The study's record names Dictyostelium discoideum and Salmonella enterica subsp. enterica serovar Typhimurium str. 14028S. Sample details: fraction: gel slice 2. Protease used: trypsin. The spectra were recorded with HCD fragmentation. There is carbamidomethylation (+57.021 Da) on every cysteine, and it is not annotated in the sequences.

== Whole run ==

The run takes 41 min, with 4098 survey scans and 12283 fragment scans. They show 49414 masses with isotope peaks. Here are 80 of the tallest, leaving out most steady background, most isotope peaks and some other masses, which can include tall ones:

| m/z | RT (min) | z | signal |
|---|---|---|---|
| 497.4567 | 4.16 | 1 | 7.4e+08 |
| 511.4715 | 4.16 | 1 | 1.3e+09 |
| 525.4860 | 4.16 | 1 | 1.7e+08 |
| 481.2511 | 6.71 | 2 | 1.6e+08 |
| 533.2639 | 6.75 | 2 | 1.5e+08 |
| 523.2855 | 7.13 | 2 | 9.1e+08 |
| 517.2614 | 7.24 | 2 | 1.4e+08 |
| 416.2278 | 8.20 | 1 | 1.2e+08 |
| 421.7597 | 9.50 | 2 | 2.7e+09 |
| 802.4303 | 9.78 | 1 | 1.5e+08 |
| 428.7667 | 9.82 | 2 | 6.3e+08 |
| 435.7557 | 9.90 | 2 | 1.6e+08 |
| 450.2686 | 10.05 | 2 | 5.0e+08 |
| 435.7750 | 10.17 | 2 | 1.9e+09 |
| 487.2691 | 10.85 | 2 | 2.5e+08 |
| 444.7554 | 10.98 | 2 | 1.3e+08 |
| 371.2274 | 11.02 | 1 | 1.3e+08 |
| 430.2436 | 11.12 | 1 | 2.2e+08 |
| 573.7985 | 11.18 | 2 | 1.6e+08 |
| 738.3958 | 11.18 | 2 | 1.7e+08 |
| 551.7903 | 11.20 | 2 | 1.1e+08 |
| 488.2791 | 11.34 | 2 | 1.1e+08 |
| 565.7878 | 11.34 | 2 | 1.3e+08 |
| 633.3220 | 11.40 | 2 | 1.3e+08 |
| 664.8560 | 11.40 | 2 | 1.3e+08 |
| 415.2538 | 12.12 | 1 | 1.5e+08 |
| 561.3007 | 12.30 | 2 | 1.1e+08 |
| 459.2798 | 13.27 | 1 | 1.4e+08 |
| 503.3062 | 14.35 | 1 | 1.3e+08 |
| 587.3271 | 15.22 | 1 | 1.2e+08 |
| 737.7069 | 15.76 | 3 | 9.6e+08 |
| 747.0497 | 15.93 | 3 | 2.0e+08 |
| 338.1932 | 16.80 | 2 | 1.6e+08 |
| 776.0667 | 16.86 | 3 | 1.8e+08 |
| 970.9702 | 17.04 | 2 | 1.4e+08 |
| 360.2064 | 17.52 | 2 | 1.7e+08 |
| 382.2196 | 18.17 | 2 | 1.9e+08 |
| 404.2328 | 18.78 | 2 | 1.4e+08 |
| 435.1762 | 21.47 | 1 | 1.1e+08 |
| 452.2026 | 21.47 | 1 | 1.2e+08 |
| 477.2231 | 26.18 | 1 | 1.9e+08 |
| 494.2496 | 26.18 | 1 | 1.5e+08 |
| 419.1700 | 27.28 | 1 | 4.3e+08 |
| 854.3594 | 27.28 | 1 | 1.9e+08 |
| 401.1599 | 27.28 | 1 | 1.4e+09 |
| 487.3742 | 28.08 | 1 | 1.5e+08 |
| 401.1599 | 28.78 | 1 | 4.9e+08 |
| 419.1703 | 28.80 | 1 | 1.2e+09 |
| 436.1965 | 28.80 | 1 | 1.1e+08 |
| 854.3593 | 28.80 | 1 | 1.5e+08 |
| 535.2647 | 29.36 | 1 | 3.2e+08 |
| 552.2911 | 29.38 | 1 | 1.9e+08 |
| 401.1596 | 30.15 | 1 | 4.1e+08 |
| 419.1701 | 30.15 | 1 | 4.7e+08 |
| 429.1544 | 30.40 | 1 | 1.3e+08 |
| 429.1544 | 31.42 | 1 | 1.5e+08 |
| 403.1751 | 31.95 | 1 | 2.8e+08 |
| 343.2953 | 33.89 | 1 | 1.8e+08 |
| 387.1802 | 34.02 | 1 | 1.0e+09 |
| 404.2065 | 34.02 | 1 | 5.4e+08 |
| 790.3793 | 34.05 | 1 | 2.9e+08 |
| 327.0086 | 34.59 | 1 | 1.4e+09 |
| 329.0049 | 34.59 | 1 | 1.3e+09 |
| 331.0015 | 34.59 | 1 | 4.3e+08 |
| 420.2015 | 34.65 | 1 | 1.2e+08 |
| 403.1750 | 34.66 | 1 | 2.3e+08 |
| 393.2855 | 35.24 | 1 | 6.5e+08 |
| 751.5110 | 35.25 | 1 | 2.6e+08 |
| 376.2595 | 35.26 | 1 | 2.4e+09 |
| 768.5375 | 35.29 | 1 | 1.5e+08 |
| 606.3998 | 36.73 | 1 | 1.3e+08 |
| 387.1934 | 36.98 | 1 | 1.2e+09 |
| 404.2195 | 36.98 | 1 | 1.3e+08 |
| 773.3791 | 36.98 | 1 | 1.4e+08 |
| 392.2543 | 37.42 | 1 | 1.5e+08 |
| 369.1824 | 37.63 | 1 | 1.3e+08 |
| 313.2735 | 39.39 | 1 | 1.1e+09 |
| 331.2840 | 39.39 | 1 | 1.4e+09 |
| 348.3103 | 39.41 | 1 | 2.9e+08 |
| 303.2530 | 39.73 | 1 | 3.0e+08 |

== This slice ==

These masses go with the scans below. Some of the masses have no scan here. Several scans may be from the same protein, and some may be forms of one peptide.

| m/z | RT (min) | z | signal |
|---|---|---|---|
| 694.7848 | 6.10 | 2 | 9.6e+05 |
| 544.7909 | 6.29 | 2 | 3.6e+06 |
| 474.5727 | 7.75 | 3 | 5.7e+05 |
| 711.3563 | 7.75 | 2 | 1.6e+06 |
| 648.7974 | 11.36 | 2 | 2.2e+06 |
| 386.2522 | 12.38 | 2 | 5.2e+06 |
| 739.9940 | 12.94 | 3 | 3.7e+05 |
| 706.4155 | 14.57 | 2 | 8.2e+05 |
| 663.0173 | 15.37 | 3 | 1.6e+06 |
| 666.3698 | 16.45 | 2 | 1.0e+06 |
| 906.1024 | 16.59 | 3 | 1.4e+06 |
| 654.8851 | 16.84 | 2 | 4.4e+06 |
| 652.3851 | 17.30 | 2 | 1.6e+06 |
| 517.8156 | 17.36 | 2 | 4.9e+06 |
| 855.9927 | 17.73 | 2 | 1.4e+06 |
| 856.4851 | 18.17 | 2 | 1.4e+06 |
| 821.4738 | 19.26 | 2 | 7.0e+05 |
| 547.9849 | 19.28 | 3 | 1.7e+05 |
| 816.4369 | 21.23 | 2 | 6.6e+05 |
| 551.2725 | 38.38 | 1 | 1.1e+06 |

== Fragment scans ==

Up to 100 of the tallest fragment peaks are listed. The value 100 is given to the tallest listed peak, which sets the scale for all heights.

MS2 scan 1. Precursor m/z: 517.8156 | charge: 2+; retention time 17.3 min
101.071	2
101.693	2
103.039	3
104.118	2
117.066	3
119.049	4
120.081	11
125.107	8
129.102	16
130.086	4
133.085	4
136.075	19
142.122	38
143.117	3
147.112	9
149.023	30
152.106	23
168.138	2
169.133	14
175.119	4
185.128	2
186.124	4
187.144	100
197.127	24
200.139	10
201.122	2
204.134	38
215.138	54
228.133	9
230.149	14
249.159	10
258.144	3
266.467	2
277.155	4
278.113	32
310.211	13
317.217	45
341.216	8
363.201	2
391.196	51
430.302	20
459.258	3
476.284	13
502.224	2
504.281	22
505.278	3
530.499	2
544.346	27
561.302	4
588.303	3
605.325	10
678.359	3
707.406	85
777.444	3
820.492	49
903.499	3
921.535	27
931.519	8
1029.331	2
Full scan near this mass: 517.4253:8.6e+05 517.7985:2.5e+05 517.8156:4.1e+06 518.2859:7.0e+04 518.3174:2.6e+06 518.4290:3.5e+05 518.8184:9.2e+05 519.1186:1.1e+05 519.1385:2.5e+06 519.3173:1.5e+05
Best match: LTIYNILGK - 99%
Fragment annotation:
147.112 → y1
204.134 → y2
317.217 → y3
430.302 → y4
544.346 → y5
707.406 → y6
820.492 → y7
921.535 → y8
215.138 → b2
605.325 → b5
129.102 → y1-H2O
130.086 → y1-NH3
186.124 → y2-H2O
197.127 → b2-H2O
310.211 → b3-H2O
588.303 → b5-NH3
187.144 → a2
200.139 → int(NI-CO)
228.133 → int(NI)
249.159 → int(IY-CO)
277.155 → int(IY)
278.113 → int(YN)
341.216 → int(NIL)
391.196 → int(IYN)
504.281 → int(IYNI)
136.075 → imm Y

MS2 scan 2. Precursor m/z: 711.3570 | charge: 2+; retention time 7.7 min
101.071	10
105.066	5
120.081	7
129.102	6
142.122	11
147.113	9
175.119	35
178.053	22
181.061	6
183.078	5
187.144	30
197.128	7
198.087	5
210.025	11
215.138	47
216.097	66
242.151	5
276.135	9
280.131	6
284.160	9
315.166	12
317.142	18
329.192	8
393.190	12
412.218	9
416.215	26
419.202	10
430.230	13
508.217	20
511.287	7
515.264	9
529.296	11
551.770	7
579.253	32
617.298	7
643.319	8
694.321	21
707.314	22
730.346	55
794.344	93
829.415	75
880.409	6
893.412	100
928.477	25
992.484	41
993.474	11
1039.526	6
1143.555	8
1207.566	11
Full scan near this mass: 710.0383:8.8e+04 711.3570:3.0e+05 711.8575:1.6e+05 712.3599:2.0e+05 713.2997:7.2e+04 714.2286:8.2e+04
Best match: ITSQVVSQADAM(ox)R - 99%
Fragment annotation:
175.119 → y1
393.190 → y3
508.217 → y4
579.253 → y5
707.314 → y6
794.344 → y7
893.412 → y8
992.484 → y9
1207.566 → y11
215.138 → b2
430.230 → b4
529.296 → b5
329.192 → y3-CH4SO
643.319 → y6-CH4SO
730.346 → y7-CH4SO
829.415 → y8-CH4SO
928.477 → y9-CH4SO
551.770 → y10-H2O(2+)
197.128 → b2-H2O
284.160 → b3-H2O
412.218 → b4-H2O
511.287 → b5-H2O
187.144 → a2
198.087 → int(SQ-H2O)
216.097 → int(SQ)
315.166 → int(SQV)
317.142 → int(TSQ)
416.215 → int(TSQV)
101.071 → imm Q

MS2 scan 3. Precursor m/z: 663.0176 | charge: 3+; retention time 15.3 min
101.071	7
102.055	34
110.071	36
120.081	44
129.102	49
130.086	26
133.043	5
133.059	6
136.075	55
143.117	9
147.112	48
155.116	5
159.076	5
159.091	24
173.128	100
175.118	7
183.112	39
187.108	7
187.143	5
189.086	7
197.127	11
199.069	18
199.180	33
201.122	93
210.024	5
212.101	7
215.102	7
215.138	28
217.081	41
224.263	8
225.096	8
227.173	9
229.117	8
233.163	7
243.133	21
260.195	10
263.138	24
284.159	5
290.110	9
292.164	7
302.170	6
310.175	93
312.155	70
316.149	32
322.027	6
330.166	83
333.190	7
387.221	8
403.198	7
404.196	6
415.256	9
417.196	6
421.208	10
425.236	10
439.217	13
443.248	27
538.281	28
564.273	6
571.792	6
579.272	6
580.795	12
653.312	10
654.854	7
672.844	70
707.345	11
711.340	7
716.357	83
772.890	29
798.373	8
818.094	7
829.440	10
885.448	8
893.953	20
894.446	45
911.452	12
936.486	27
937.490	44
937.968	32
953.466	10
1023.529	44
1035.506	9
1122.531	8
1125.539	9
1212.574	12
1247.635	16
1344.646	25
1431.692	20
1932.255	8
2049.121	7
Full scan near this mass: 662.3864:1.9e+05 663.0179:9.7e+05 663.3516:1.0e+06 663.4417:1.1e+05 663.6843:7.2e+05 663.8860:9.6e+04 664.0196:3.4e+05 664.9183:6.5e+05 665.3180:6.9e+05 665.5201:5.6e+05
Best match: ISEIISPSHSGLIDVEYK - 99%
Fragment annotation:
147.112 → y1
310.175 → y2
439.217 → y3
538.281 → y4
653.312 → y5
936.486 → y8
1023.529 → y9
580.795 → y10(2+)
1247.635 → y11
672.844 → y12(2+)
1431.692 → y13
716.357 → y13(2+)
772.890 → y14(2+)
829.440 → y15(2+)
893.953 → y16(2+)
937.490 → y17(2+)
201.122 → b2
330.166 → b3
443.248 → b4
129.102 → y1-H2O
130.086 → y1-NH3
292.164 → y2-H2O
421.208 → y3-H2O
571.792 → y10-H2O(2+)
707.345 → y13-H2O(2+)
885.448 → y16-NH3(2+)
183.112 → b2-H2O
312.155 → b3-H2O
425.236 → b4-H2O
173.128 → a2
302.170 → a3
415.256 → a4
187.108 → int(DV-CO)
189.086 → int(SE-CO)
199.069 → int(SE-H2O)
199.180 → int(II-CO)
215.102 → int(DV)
215.138 → int(EI-CO)
217.081 → int(SE)
225.096 → int(SH)
227.173 → int(II)
229.117 → int(ID)
243.133 → int(EI)
102.055 → imm E
110.071 → imm H
136.075 → imm Y

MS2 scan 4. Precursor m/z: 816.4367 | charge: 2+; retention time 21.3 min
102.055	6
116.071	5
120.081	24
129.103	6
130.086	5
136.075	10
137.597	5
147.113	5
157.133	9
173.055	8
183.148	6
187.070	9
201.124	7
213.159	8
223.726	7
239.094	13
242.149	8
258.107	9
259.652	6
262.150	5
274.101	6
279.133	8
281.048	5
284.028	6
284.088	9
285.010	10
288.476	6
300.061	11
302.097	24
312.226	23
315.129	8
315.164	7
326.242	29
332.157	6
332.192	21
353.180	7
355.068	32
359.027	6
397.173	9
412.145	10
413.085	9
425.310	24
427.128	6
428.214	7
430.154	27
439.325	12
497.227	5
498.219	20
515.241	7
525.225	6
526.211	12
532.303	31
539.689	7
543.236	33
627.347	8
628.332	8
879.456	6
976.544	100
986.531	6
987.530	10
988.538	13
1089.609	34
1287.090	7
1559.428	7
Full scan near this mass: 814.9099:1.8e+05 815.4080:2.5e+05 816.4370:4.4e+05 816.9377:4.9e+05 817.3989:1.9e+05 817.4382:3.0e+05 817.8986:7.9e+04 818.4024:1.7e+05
Best match: N(deam)GEQILPSFISINAK - 98%
Fragment annotation:
147.113 → y1
332.192 → y3
532.303 → y5
976.544 → y9
1089.609 → y10
173.055 → b2
302.097 → b3
430.154 → b4
543.236 → b5
129.103 → y1-H2O
130.086 → y1-NH3
201.124 → y2-NH3
315.164 → y3-NH3
284.088 → b3-H2O
412.145 → b4-H2O
525.225 → b5-H2O
526.211 → b5-NH3
274.101 → a3
515.241 → a5
187.070 → int(GE)
242.149 → int(QI)
258.107 → int(EQ)
315.129 → int(GEQ)
332.157 → int(PSF)
428.214 → int(GEQI)
102.055 → imm E
120.081 → imm F

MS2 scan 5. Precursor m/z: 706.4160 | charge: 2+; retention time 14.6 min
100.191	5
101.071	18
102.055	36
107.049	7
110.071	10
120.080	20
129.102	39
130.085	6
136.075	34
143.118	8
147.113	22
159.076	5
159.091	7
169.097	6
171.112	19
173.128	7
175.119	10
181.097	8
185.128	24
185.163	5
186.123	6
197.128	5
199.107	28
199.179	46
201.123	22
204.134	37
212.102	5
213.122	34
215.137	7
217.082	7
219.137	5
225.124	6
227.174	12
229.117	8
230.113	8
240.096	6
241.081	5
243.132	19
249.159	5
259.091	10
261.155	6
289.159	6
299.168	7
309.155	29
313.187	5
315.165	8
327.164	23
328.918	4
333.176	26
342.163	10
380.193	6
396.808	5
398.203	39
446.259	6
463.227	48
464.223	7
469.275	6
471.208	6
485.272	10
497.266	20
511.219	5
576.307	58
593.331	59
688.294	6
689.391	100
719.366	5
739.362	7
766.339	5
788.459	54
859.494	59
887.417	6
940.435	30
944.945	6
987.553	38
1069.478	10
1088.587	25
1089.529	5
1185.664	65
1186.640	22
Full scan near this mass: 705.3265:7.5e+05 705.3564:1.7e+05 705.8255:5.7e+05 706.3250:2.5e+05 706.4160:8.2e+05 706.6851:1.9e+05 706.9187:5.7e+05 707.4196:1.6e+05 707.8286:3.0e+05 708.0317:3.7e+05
Best match: ILPTQAVILSSGGR - 99%
Fragment annotation:
175.119 → y1
289.159 → y3
463.227 → y5
576.307 → y6
689.391 → y7
788.459 → y8
859.494 → y9
987.553 → y10
1185.664 → y12
593.331 → y12(2+)
227.174 → b2
485.272 → y10-H2O(2+)
199.179 → a2
143.118 → int(AV-CO)
171.112 → int(AV)
173.128 → int(LS-CO)
181.097 → int(PT-H2O)
199.107 → int(PT)
201.123 → int(LS)
212.102 → int(TQ-H2O)
230.113 → int(TQ)
299.168 → int(QAV)
309.155 → int(PTQ-H2O)
327.164 → int(PTQ)
398.203 → int(PTQA)
497.266 → int(PTQAV)
101.071 → imm Q

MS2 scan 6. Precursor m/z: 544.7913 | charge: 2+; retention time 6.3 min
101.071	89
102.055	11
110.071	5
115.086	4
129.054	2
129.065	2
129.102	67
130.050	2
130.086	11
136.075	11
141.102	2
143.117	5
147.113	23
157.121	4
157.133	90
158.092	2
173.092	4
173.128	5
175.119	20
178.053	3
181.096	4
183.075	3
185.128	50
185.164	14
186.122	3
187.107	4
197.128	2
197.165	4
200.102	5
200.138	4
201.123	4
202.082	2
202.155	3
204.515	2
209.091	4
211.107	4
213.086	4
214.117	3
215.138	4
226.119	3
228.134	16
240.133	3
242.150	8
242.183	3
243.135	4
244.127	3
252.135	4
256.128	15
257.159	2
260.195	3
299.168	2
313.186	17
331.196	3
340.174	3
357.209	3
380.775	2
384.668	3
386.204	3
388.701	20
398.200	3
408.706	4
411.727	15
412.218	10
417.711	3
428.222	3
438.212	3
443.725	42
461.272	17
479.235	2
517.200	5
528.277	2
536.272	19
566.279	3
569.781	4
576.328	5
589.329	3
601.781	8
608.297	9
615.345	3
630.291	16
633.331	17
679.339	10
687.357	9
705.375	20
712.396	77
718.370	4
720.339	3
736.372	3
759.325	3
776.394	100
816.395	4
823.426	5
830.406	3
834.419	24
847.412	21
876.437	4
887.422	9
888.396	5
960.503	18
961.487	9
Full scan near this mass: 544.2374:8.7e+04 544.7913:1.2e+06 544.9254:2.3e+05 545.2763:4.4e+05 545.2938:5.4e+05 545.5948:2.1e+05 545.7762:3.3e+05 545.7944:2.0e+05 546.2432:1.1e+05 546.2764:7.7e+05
Best match: ALQPAM(ox)SNIK - 99%
Fragment annotation:
147.113 → y1
260.195 → y2
461.272 → y4
608.297 → y5
679.339 → y6
340.174 → y6(2+)
776.394 → y7
388.701 → y7(2+)
185.128 → b2
313.186 → b3
129.102 → y1-H2O
130.086 → y1-NH3
242.183 → y2-H2O
357.209 → y3-NH3
615.345 → y6-CH4SO
712.396 → y7-CH4SO
887.422 → y8-NH3
443.725 → y8-H2O(2+)
157.133 → a2
536.272 → precursor-NH3(2+)
630.291 → int(PAM(ox)SNI)
101.071 → imm Q

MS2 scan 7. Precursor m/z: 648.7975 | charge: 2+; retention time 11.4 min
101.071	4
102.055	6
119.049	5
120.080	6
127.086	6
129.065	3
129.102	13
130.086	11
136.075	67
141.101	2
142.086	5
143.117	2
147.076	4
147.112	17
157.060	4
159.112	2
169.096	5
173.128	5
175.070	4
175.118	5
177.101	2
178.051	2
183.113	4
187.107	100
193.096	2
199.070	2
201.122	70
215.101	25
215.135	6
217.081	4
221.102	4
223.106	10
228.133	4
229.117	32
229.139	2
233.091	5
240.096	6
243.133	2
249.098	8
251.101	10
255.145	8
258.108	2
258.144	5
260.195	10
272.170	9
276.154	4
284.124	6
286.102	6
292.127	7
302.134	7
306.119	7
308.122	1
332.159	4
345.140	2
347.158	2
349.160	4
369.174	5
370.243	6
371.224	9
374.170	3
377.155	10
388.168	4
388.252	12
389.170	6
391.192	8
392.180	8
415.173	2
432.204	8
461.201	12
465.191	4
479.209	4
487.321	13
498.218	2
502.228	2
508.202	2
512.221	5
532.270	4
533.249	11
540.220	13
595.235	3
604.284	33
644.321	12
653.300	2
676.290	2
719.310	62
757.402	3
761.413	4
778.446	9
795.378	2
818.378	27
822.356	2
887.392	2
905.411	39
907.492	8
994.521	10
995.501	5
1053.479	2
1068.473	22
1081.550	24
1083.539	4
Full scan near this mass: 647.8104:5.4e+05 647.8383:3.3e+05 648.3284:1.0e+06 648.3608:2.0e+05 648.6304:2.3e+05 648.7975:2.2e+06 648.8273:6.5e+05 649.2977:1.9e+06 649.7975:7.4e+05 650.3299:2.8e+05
Best match: DIYSVDATCPR - 99%
Fragment annotation:
175.118 → y1
272.170 → y2
432.204 → y3
533.249 → y4
604.284 → y5
719.310 → y6
818.378 → y7
905.411 → y8
1068.473 → y9
229.117 → b2
392.180 → b3
479.209 → b4
255.145 → y2-NH3
415.173 → y3-NH3
887.392 → y8-H2O
374.170 → b3-H2O
461.201 → b4-H2O
201.122 → a2
159.112 → int(SV-CO)
169.096 → int(SV-H2O)
187.107 → int(SV)
215.101 → int(VD)
223.106 → int(YS-CO)
233.091 → int(YS-H2O)
251.101 → int(YS)
284.124 → int(SVD-H2O)
302.134 → int(SVD)
136.075 → imm Y

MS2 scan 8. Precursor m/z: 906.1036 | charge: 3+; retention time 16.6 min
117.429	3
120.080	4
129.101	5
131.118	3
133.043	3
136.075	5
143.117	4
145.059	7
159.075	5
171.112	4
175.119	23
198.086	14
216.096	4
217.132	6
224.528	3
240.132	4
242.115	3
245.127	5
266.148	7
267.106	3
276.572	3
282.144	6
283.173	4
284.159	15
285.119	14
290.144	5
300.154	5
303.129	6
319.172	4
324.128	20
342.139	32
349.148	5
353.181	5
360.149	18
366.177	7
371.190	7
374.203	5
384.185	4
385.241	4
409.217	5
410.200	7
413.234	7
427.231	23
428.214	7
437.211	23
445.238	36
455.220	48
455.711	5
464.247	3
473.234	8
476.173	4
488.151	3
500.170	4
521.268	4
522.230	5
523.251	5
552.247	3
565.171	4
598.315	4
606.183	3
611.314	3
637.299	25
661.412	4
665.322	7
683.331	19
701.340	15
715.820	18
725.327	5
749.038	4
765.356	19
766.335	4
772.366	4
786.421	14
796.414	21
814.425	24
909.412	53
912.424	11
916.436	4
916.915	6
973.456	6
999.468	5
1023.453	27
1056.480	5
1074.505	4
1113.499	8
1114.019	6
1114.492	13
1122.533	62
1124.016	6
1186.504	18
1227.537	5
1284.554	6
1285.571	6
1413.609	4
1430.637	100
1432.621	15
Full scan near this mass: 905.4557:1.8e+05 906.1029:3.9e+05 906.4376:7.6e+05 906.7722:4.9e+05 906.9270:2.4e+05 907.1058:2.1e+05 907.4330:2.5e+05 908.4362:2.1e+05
Best match: GSASGIPTTLSGSGIPFYNPSSPNHDR - 99%
Fragment annotation:
175.119 → y1
290.144 → y2
725.327 → y6
909.412 → y8
1023.453 → y9
1186.504 → y10
1430.637 → y12
715.820 → y12(2+)
772.366 → y13(2+)
1122.533 → y21(2+)
145.059 → b2
216.096 → b3
303.129 → b4
360.149 → b5
473.234 → b6
1413.609 → y12-NH3
1114.019 → y21-NH3(2+)
198.086 → b3-H2O
285.119 → b4-H2O
342.139 → b5-H2O
455.220 → b6-H2O
445.238 → a6
143.117 → int(GI-CO)
159.075 → int(SA)
171.112 → int(GI)
217.132 → int(PF-CO)
245.127 → int(PF)
282.144 → int(PTT-H2O)
300.154 → int(PTT)
413.234 → int(IPTT)
522.230 → int(PFYN)
120.080 → imm F
136.075 → imm Y

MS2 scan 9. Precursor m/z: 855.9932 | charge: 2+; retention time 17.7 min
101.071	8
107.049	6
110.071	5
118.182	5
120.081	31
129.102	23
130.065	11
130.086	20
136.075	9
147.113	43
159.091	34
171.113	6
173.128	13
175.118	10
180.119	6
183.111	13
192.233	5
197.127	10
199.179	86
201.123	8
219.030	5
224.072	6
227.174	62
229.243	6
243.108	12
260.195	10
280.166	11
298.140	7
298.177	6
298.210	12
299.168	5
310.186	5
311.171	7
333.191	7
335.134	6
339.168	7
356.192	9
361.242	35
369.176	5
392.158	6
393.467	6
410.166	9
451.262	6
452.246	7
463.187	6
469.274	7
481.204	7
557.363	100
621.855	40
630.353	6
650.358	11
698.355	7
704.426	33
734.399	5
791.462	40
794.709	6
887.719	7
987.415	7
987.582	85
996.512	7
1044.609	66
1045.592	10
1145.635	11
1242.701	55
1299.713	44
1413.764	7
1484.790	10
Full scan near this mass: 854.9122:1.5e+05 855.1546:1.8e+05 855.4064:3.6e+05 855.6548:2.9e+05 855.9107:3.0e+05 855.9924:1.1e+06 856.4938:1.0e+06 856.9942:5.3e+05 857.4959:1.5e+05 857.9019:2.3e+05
Best match: LIANGPTGPVSFPVTIK - 99%
Fragment annotation:
147.113 → y1
260.195 → y2
361.242 → y3
557.363 → y5
704.426 → y6
791.462 → y7
987.582 → y9
1044.609 → y10
1242.701 → y12
621.855 → y12(2+)
1299.713 → y13
650.358 → y13(2+)
1413.764 → y14
1484.790 → y15
227.174 → b2
298.210 → b3
469.274 → b5
129.102 → y1-H2O
130.086 → y1-NH3
734.399 → y15-NH3(2+)
451.262 → b5-H2O
452.246 → b5-NH3
199.179 → a2
173.128 → int(VT-CO)
183.111 → int(VT-H2O)
197.127 → int(PV)
201.123 → int(VT)
243.108 → int(ANG)
280.166 → int(PVT-H2O)
298.177 → int(PVT)
299.168 → int(IAN)
356.192 → int(IANG)
120.081 → imm F

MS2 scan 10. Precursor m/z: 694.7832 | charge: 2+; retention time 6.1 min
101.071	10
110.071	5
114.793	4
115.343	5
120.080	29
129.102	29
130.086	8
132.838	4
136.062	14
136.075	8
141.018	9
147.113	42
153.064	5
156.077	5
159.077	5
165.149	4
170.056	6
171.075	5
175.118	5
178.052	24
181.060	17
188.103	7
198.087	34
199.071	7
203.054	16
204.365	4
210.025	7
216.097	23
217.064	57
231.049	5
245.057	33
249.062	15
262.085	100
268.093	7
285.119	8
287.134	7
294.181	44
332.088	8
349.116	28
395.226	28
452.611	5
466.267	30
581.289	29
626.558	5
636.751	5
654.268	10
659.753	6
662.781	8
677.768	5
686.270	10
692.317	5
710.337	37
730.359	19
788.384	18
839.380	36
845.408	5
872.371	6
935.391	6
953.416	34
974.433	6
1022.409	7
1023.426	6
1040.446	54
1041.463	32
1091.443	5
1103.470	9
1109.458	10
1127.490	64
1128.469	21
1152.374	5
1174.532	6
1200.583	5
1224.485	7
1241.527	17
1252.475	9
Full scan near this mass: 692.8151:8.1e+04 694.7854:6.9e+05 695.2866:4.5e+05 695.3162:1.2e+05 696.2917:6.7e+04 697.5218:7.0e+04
Best match: M(ox)NSSNEEDATFK - 99%
Fragment annotation:
147.113 → y1
294.181 → y2
395.226 → y3
466.267 → y4
581.289 → y5
710.337 → y6
839.380 → y7
953.416 → y8
1040.446 → y9
1127.490 → y10
1241.527 → y11
262.085 → b2
349.116 → b3
129.102 → y1-H2O
130.086 → y1-NH3
692.317 → y6-H2O
1023.426 → y9-NH3
1109.458 → y10-H2O
1224.485 → y11-NH3
198.087 → b2-CH4SO
245.057 → b2-NH3
285.119 → b3-CH4SO
332.088 → b3-NH3
662.781 → precursor-CH4SO(2+)
686.270 → precursor-NH3(2+)
120.080 → imm F

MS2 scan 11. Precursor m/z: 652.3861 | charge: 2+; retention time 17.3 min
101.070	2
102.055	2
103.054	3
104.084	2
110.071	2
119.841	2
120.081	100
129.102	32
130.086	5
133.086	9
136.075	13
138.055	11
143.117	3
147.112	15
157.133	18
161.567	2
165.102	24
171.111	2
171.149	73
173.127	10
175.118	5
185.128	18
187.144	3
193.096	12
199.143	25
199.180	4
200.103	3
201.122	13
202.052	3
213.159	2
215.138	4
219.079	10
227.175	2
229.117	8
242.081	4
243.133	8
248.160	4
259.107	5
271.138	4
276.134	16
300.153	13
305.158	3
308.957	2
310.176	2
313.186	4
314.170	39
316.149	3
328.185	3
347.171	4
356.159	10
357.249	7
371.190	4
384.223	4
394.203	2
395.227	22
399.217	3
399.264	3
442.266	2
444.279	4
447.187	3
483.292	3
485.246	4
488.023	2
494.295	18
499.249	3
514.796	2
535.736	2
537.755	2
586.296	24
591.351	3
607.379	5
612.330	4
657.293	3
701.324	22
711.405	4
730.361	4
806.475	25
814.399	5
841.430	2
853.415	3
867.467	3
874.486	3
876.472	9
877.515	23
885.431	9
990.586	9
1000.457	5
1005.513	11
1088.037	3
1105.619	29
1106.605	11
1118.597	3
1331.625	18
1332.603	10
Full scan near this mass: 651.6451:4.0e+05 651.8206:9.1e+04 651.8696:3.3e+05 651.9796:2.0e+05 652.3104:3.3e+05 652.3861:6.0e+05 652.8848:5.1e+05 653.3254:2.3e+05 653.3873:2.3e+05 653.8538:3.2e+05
Best match: VVDLAAQIVFTK - 99%
Fragment annotation:
147.112 → y1
248.160 → y2
395.227 → y3
494.295 → y4
607.379 → y5
806.475 → y7
877.515 → y8
990.586 → y9
1105.619 → y10
199.143 → b2
314.170 → b3
129.102 → y1-H2O
130.086 → y1-NH3
171.149 → a2
157.133 → int(LA-CO)
185.128 → int(LA)
200.103 → int(AQ)
201.122 → int(DL-CO)
213.159 → int(IV)
229.117 → int(DL)
271.138 → int(AAQ)
300.153 → int(DLA)
313.186 → int(AQI)
328.185 → int(VDL)
371.190 → int(DLAA)
384.223 → int(LAAQ)
101.070 → imm Q
120.081 → imm F

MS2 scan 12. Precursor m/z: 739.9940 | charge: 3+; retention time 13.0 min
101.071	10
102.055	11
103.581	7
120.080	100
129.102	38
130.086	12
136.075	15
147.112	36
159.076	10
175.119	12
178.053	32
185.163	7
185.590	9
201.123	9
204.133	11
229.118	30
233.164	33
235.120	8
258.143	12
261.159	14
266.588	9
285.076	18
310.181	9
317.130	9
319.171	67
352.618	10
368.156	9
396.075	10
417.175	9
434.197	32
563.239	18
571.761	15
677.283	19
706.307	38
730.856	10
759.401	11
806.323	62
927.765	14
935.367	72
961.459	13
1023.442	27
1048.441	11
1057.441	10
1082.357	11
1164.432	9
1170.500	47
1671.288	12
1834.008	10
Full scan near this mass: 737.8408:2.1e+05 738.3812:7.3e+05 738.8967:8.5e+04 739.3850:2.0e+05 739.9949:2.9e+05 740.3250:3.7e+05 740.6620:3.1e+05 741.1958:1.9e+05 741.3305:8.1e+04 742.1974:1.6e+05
Best match: LDNPHEPYGFIEENEN(deam)GSR - 99%
Fragment annotation:
175.119 → y1
319.171 → y3
434.197 → y4
563.239 → y5
677.283 → y6
806.323 → y7
935.367 → y8
1048.441 → y9
229.118 → b2
706.307 → b6
1023.442 → b9
1170.500 → b10
417.175 → y4-NH3
201.123 → a2
233.164 → int(FI-CO)
261.159 → int(FI)
368.156 → int(YGF)
102.055 → imm E
120.080 → imm F
136.075 → imm Y

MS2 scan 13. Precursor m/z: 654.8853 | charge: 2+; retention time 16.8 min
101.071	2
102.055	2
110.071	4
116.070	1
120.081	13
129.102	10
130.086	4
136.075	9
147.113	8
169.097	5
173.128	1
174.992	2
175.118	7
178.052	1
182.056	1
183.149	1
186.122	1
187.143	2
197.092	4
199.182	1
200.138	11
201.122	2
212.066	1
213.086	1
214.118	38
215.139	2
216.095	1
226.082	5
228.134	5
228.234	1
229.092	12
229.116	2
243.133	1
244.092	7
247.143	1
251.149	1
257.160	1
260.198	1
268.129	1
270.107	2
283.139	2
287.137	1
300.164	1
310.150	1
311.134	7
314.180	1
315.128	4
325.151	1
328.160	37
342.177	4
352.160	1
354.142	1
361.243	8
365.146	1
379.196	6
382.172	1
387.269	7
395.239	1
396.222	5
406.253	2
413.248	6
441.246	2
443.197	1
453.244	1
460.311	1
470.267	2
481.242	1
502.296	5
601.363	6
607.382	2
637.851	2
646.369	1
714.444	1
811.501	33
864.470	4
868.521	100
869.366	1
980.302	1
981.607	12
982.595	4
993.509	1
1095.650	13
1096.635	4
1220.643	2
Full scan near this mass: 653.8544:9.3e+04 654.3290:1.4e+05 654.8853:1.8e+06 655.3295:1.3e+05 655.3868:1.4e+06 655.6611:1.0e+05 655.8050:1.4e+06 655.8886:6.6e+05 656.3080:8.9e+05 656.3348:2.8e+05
Best match: VNNIGPIVDLVR - 99%
Fragment annotation:
175.118 → y1
387.269 → y3
502.296 → y4
601.363 → y5
714.444 → y6
811.501 → y7
406.253 → y7(2+)
868.521 → y8
981.607 → y9
1095.650 → y10
214.118 → b2
328.160 → b3
441.246 → b4
257.160 → y2-NH3
197.092 → b2-NH3
310.150 → b3-H2O
311.134 → b3-NH3
481.242 → b5-NH3
186.122 → a2
300.164 → a3
413.248 → a4
646.369 → precursor-NH3(2+)
200.138 → int(NI-CO)
201.122 → int(DL-CO)
228.134 → int(NI)
229.092 → int(NN)
229.116 → int(DL)
342.177 → int(NNI)

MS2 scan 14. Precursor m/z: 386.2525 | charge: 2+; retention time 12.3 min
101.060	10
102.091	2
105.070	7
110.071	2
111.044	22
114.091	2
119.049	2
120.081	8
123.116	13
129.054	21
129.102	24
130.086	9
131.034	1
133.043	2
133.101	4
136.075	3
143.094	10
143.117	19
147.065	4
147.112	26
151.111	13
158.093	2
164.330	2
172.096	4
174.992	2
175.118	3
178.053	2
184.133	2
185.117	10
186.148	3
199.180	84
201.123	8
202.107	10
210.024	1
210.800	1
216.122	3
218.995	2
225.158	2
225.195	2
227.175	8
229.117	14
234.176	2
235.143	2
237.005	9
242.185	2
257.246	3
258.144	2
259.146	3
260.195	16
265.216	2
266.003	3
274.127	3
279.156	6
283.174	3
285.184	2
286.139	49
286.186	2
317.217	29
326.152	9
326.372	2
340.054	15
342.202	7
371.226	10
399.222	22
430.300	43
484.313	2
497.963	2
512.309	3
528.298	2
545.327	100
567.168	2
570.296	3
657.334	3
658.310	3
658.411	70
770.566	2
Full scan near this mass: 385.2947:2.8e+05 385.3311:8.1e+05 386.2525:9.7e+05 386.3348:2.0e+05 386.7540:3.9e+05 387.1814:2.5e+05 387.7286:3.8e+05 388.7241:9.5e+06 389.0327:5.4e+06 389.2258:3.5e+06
Best match: IIDLGIK - 75%; else LIDLGLK - 25%
The sequence fits with Ile and with Leu.
Fragment annotation under the best match:
147.112 → y1
260.195 → y2
317.217 → y3
430.300 → y4
545.327 → y5
658.411 → y6
227.175 → b2
342.202 → b3
512.309 → b5
129.102 → y1-H2O
130.086 → y1-NH3
242.185 → y2-H2O
528.298 → y5-NH3
199.180 → a2
484.313 → a5
201.123 → int(ID-CO)
229.117 → int(ID)
286.139 → int(DLG)
399.222 → int(IDLG)

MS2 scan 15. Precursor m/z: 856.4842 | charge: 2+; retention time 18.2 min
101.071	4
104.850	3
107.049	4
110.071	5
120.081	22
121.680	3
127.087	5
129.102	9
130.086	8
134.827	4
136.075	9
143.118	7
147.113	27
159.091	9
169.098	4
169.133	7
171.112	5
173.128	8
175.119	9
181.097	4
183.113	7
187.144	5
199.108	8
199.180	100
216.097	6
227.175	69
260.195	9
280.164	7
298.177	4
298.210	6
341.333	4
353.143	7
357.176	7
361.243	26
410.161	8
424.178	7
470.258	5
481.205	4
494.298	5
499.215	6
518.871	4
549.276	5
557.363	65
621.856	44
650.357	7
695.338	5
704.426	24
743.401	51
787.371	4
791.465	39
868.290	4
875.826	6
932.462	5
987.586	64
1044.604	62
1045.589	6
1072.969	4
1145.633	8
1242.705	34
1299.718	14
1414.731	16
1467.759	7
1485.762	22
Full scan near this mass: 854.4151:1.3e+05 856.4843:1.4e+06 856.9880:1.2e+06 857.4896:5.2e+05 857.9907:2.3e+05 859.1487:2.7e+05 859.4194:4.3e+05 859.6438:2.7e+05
Relative to scan 9, the neutral mass is about 0.98 Da heavier. Shared peaks include that scan's y6, y7, y9, y10, y12, y12(2+), y13 and y13(2+). Moved by the same mass: that scan's b5 to 470.258, y14 to 1414.731.
Best match: LIAN(deam)GPTGPVSFPVTIK - 99%
Fragment annotation:
147.113 → y1
260.195 → y2
361.243 → y3
557.363 → y5
704.426 → y6
791.465 → y7
987.586 → y9
494.298 → y9(2+)
1044.604 → y10
1242.705 → y12
621.856 → y12(2+)
1299.718 → y13
650.357 → y13(2+)
1414.731 → y14
743.401 → y15(2+)
227.175 → b2
298.210 → b3
470.258 → b5
129.102 → y1-H2O
130.086 → y1-NH3
1467.759 → y15-H2O
199.180 → a2
171.112 → int(PT-CO)
181.097 → int(PT-H2O)
199.108 → int(PT)
280.164 → int(PVT-H2O)
298.177 → int(PVT)
357.176 → int(IAN(deam)G)
120.081 → imm F

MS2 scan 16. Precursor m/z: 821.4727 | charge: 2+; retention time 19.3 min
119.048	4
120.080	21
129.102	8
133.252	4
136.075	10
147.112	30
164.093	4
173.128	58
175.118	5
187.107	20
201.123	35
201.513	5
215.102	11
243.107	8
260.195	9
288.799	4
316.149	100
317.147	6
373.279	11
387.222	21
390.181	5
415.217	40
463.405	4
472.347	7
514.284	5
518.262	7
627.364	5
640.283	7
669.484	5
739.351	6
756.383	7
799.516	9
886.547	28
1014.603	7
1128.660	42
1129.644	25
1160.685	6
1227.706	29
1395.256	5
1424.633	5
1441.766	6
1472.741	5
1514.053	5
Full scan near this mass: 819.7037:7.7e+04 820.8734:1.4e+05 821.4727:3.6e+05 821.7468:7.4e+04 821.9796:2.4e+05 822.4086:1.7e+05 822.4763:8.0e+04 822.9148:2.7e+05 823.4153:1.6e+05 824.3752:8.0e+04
Best match: SIDVVNQSDLVVLIK - 99%
Fragment annotation:
147.112 → y1
260.195 → y2
373.279 → y3
472.347 → y4
799.516 → y7
886.547 → y8
1128.660 → y10
201.123 → b2
316.149 → b3
415.217 → b4
514.284 → b5
756.383 → b7
129.102 → y1-H2O
739.351 → b7-NH3
173.128 → a2
387.222 → a4
187.107 → int(DV-CO)
215.102 → int(DV)
243.107 → int(NQ)

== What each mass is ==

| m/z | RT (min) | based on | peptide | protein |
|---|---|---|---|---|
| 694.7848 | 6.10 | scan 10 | M(ox)NSSNEEDATFK | DDB_G0286969 |
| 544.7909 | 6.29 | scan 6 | ALQPAM(ox)SNIK | DDB_G0286969 |
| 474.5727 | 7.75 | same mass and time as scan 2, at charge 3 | ITSQVVSQADAM(ox)R | DDB_G0286969 |
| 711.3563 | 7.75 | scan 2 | ITSQVVSQADAM(ox)R | DDB_G0286969 |
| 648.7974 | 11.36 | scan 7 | DIYSVDATCPR | DDB_G0286969 |
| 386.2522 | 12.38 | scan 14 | IIDLGIK (I or L uncertain) | DDB_G0286969 (or a close relative) |
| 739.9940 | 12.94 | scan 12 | LDNPHEPYGFIEENEN(deam)GSR | DDB_G0286969 |
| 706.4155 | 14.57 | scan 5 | ILPTQAVILSSGGR | DDB_G0286969 |
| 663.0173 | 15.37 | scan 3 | ISEIISPSHSGLIDVEYK | DDB_G0286969 |
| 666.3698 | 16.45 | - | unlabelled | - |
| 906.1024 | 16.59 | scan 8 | GSASGIPTTLSGSGIPFYNPSSPNHDR | DDB_G0286969 |
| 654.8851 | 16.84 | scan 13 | VNNIGPIVDLVR | DDB_G0286969 |
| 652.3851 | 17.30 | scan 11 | VVDLAAQIVFTK | DDB_G0286969 |
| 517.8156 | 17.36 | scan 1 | LTIYNILGK | DDB_G0286969 |
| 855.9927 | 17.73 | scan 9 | LIANGPTGPVSFPVTIK | DDB_G0286969 |
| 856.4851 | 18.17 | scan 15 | LIAN(deam)GPTGPVSFPVTIK | DDB_G0286969 |
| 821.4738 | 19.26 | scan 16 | SIDVVNQSDLVVLIK | DDB_G0286969 |
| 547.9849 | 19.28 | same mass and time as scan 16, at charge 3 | SIDVVNQSDLVVLIK | DDB_G0286969 |
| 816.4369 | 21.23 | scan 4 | N(deam)GEQILPSFISINAK | DDB_G0286969 |
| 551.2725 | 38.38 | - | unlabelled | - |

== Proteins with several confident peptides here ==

- Scans 1, 2, 3, 4, 5, 6, 7, 8, 9, 10, 11, 12, 13, 14, 15 and 16: 15 peptides of von Willebrand factor A domain-containing protein DDB_G0286969 (DDB_G0286969, C7G046). These scans cover residues 9-35, 50-61, 83-95, 264-281, 294-327, 440-450, 460-471, 524-533, 558-566, 577-593, 637-643, 755-781 and 1213-1226 of its 2079 residues. 1 of the peptides could also come from a close relative.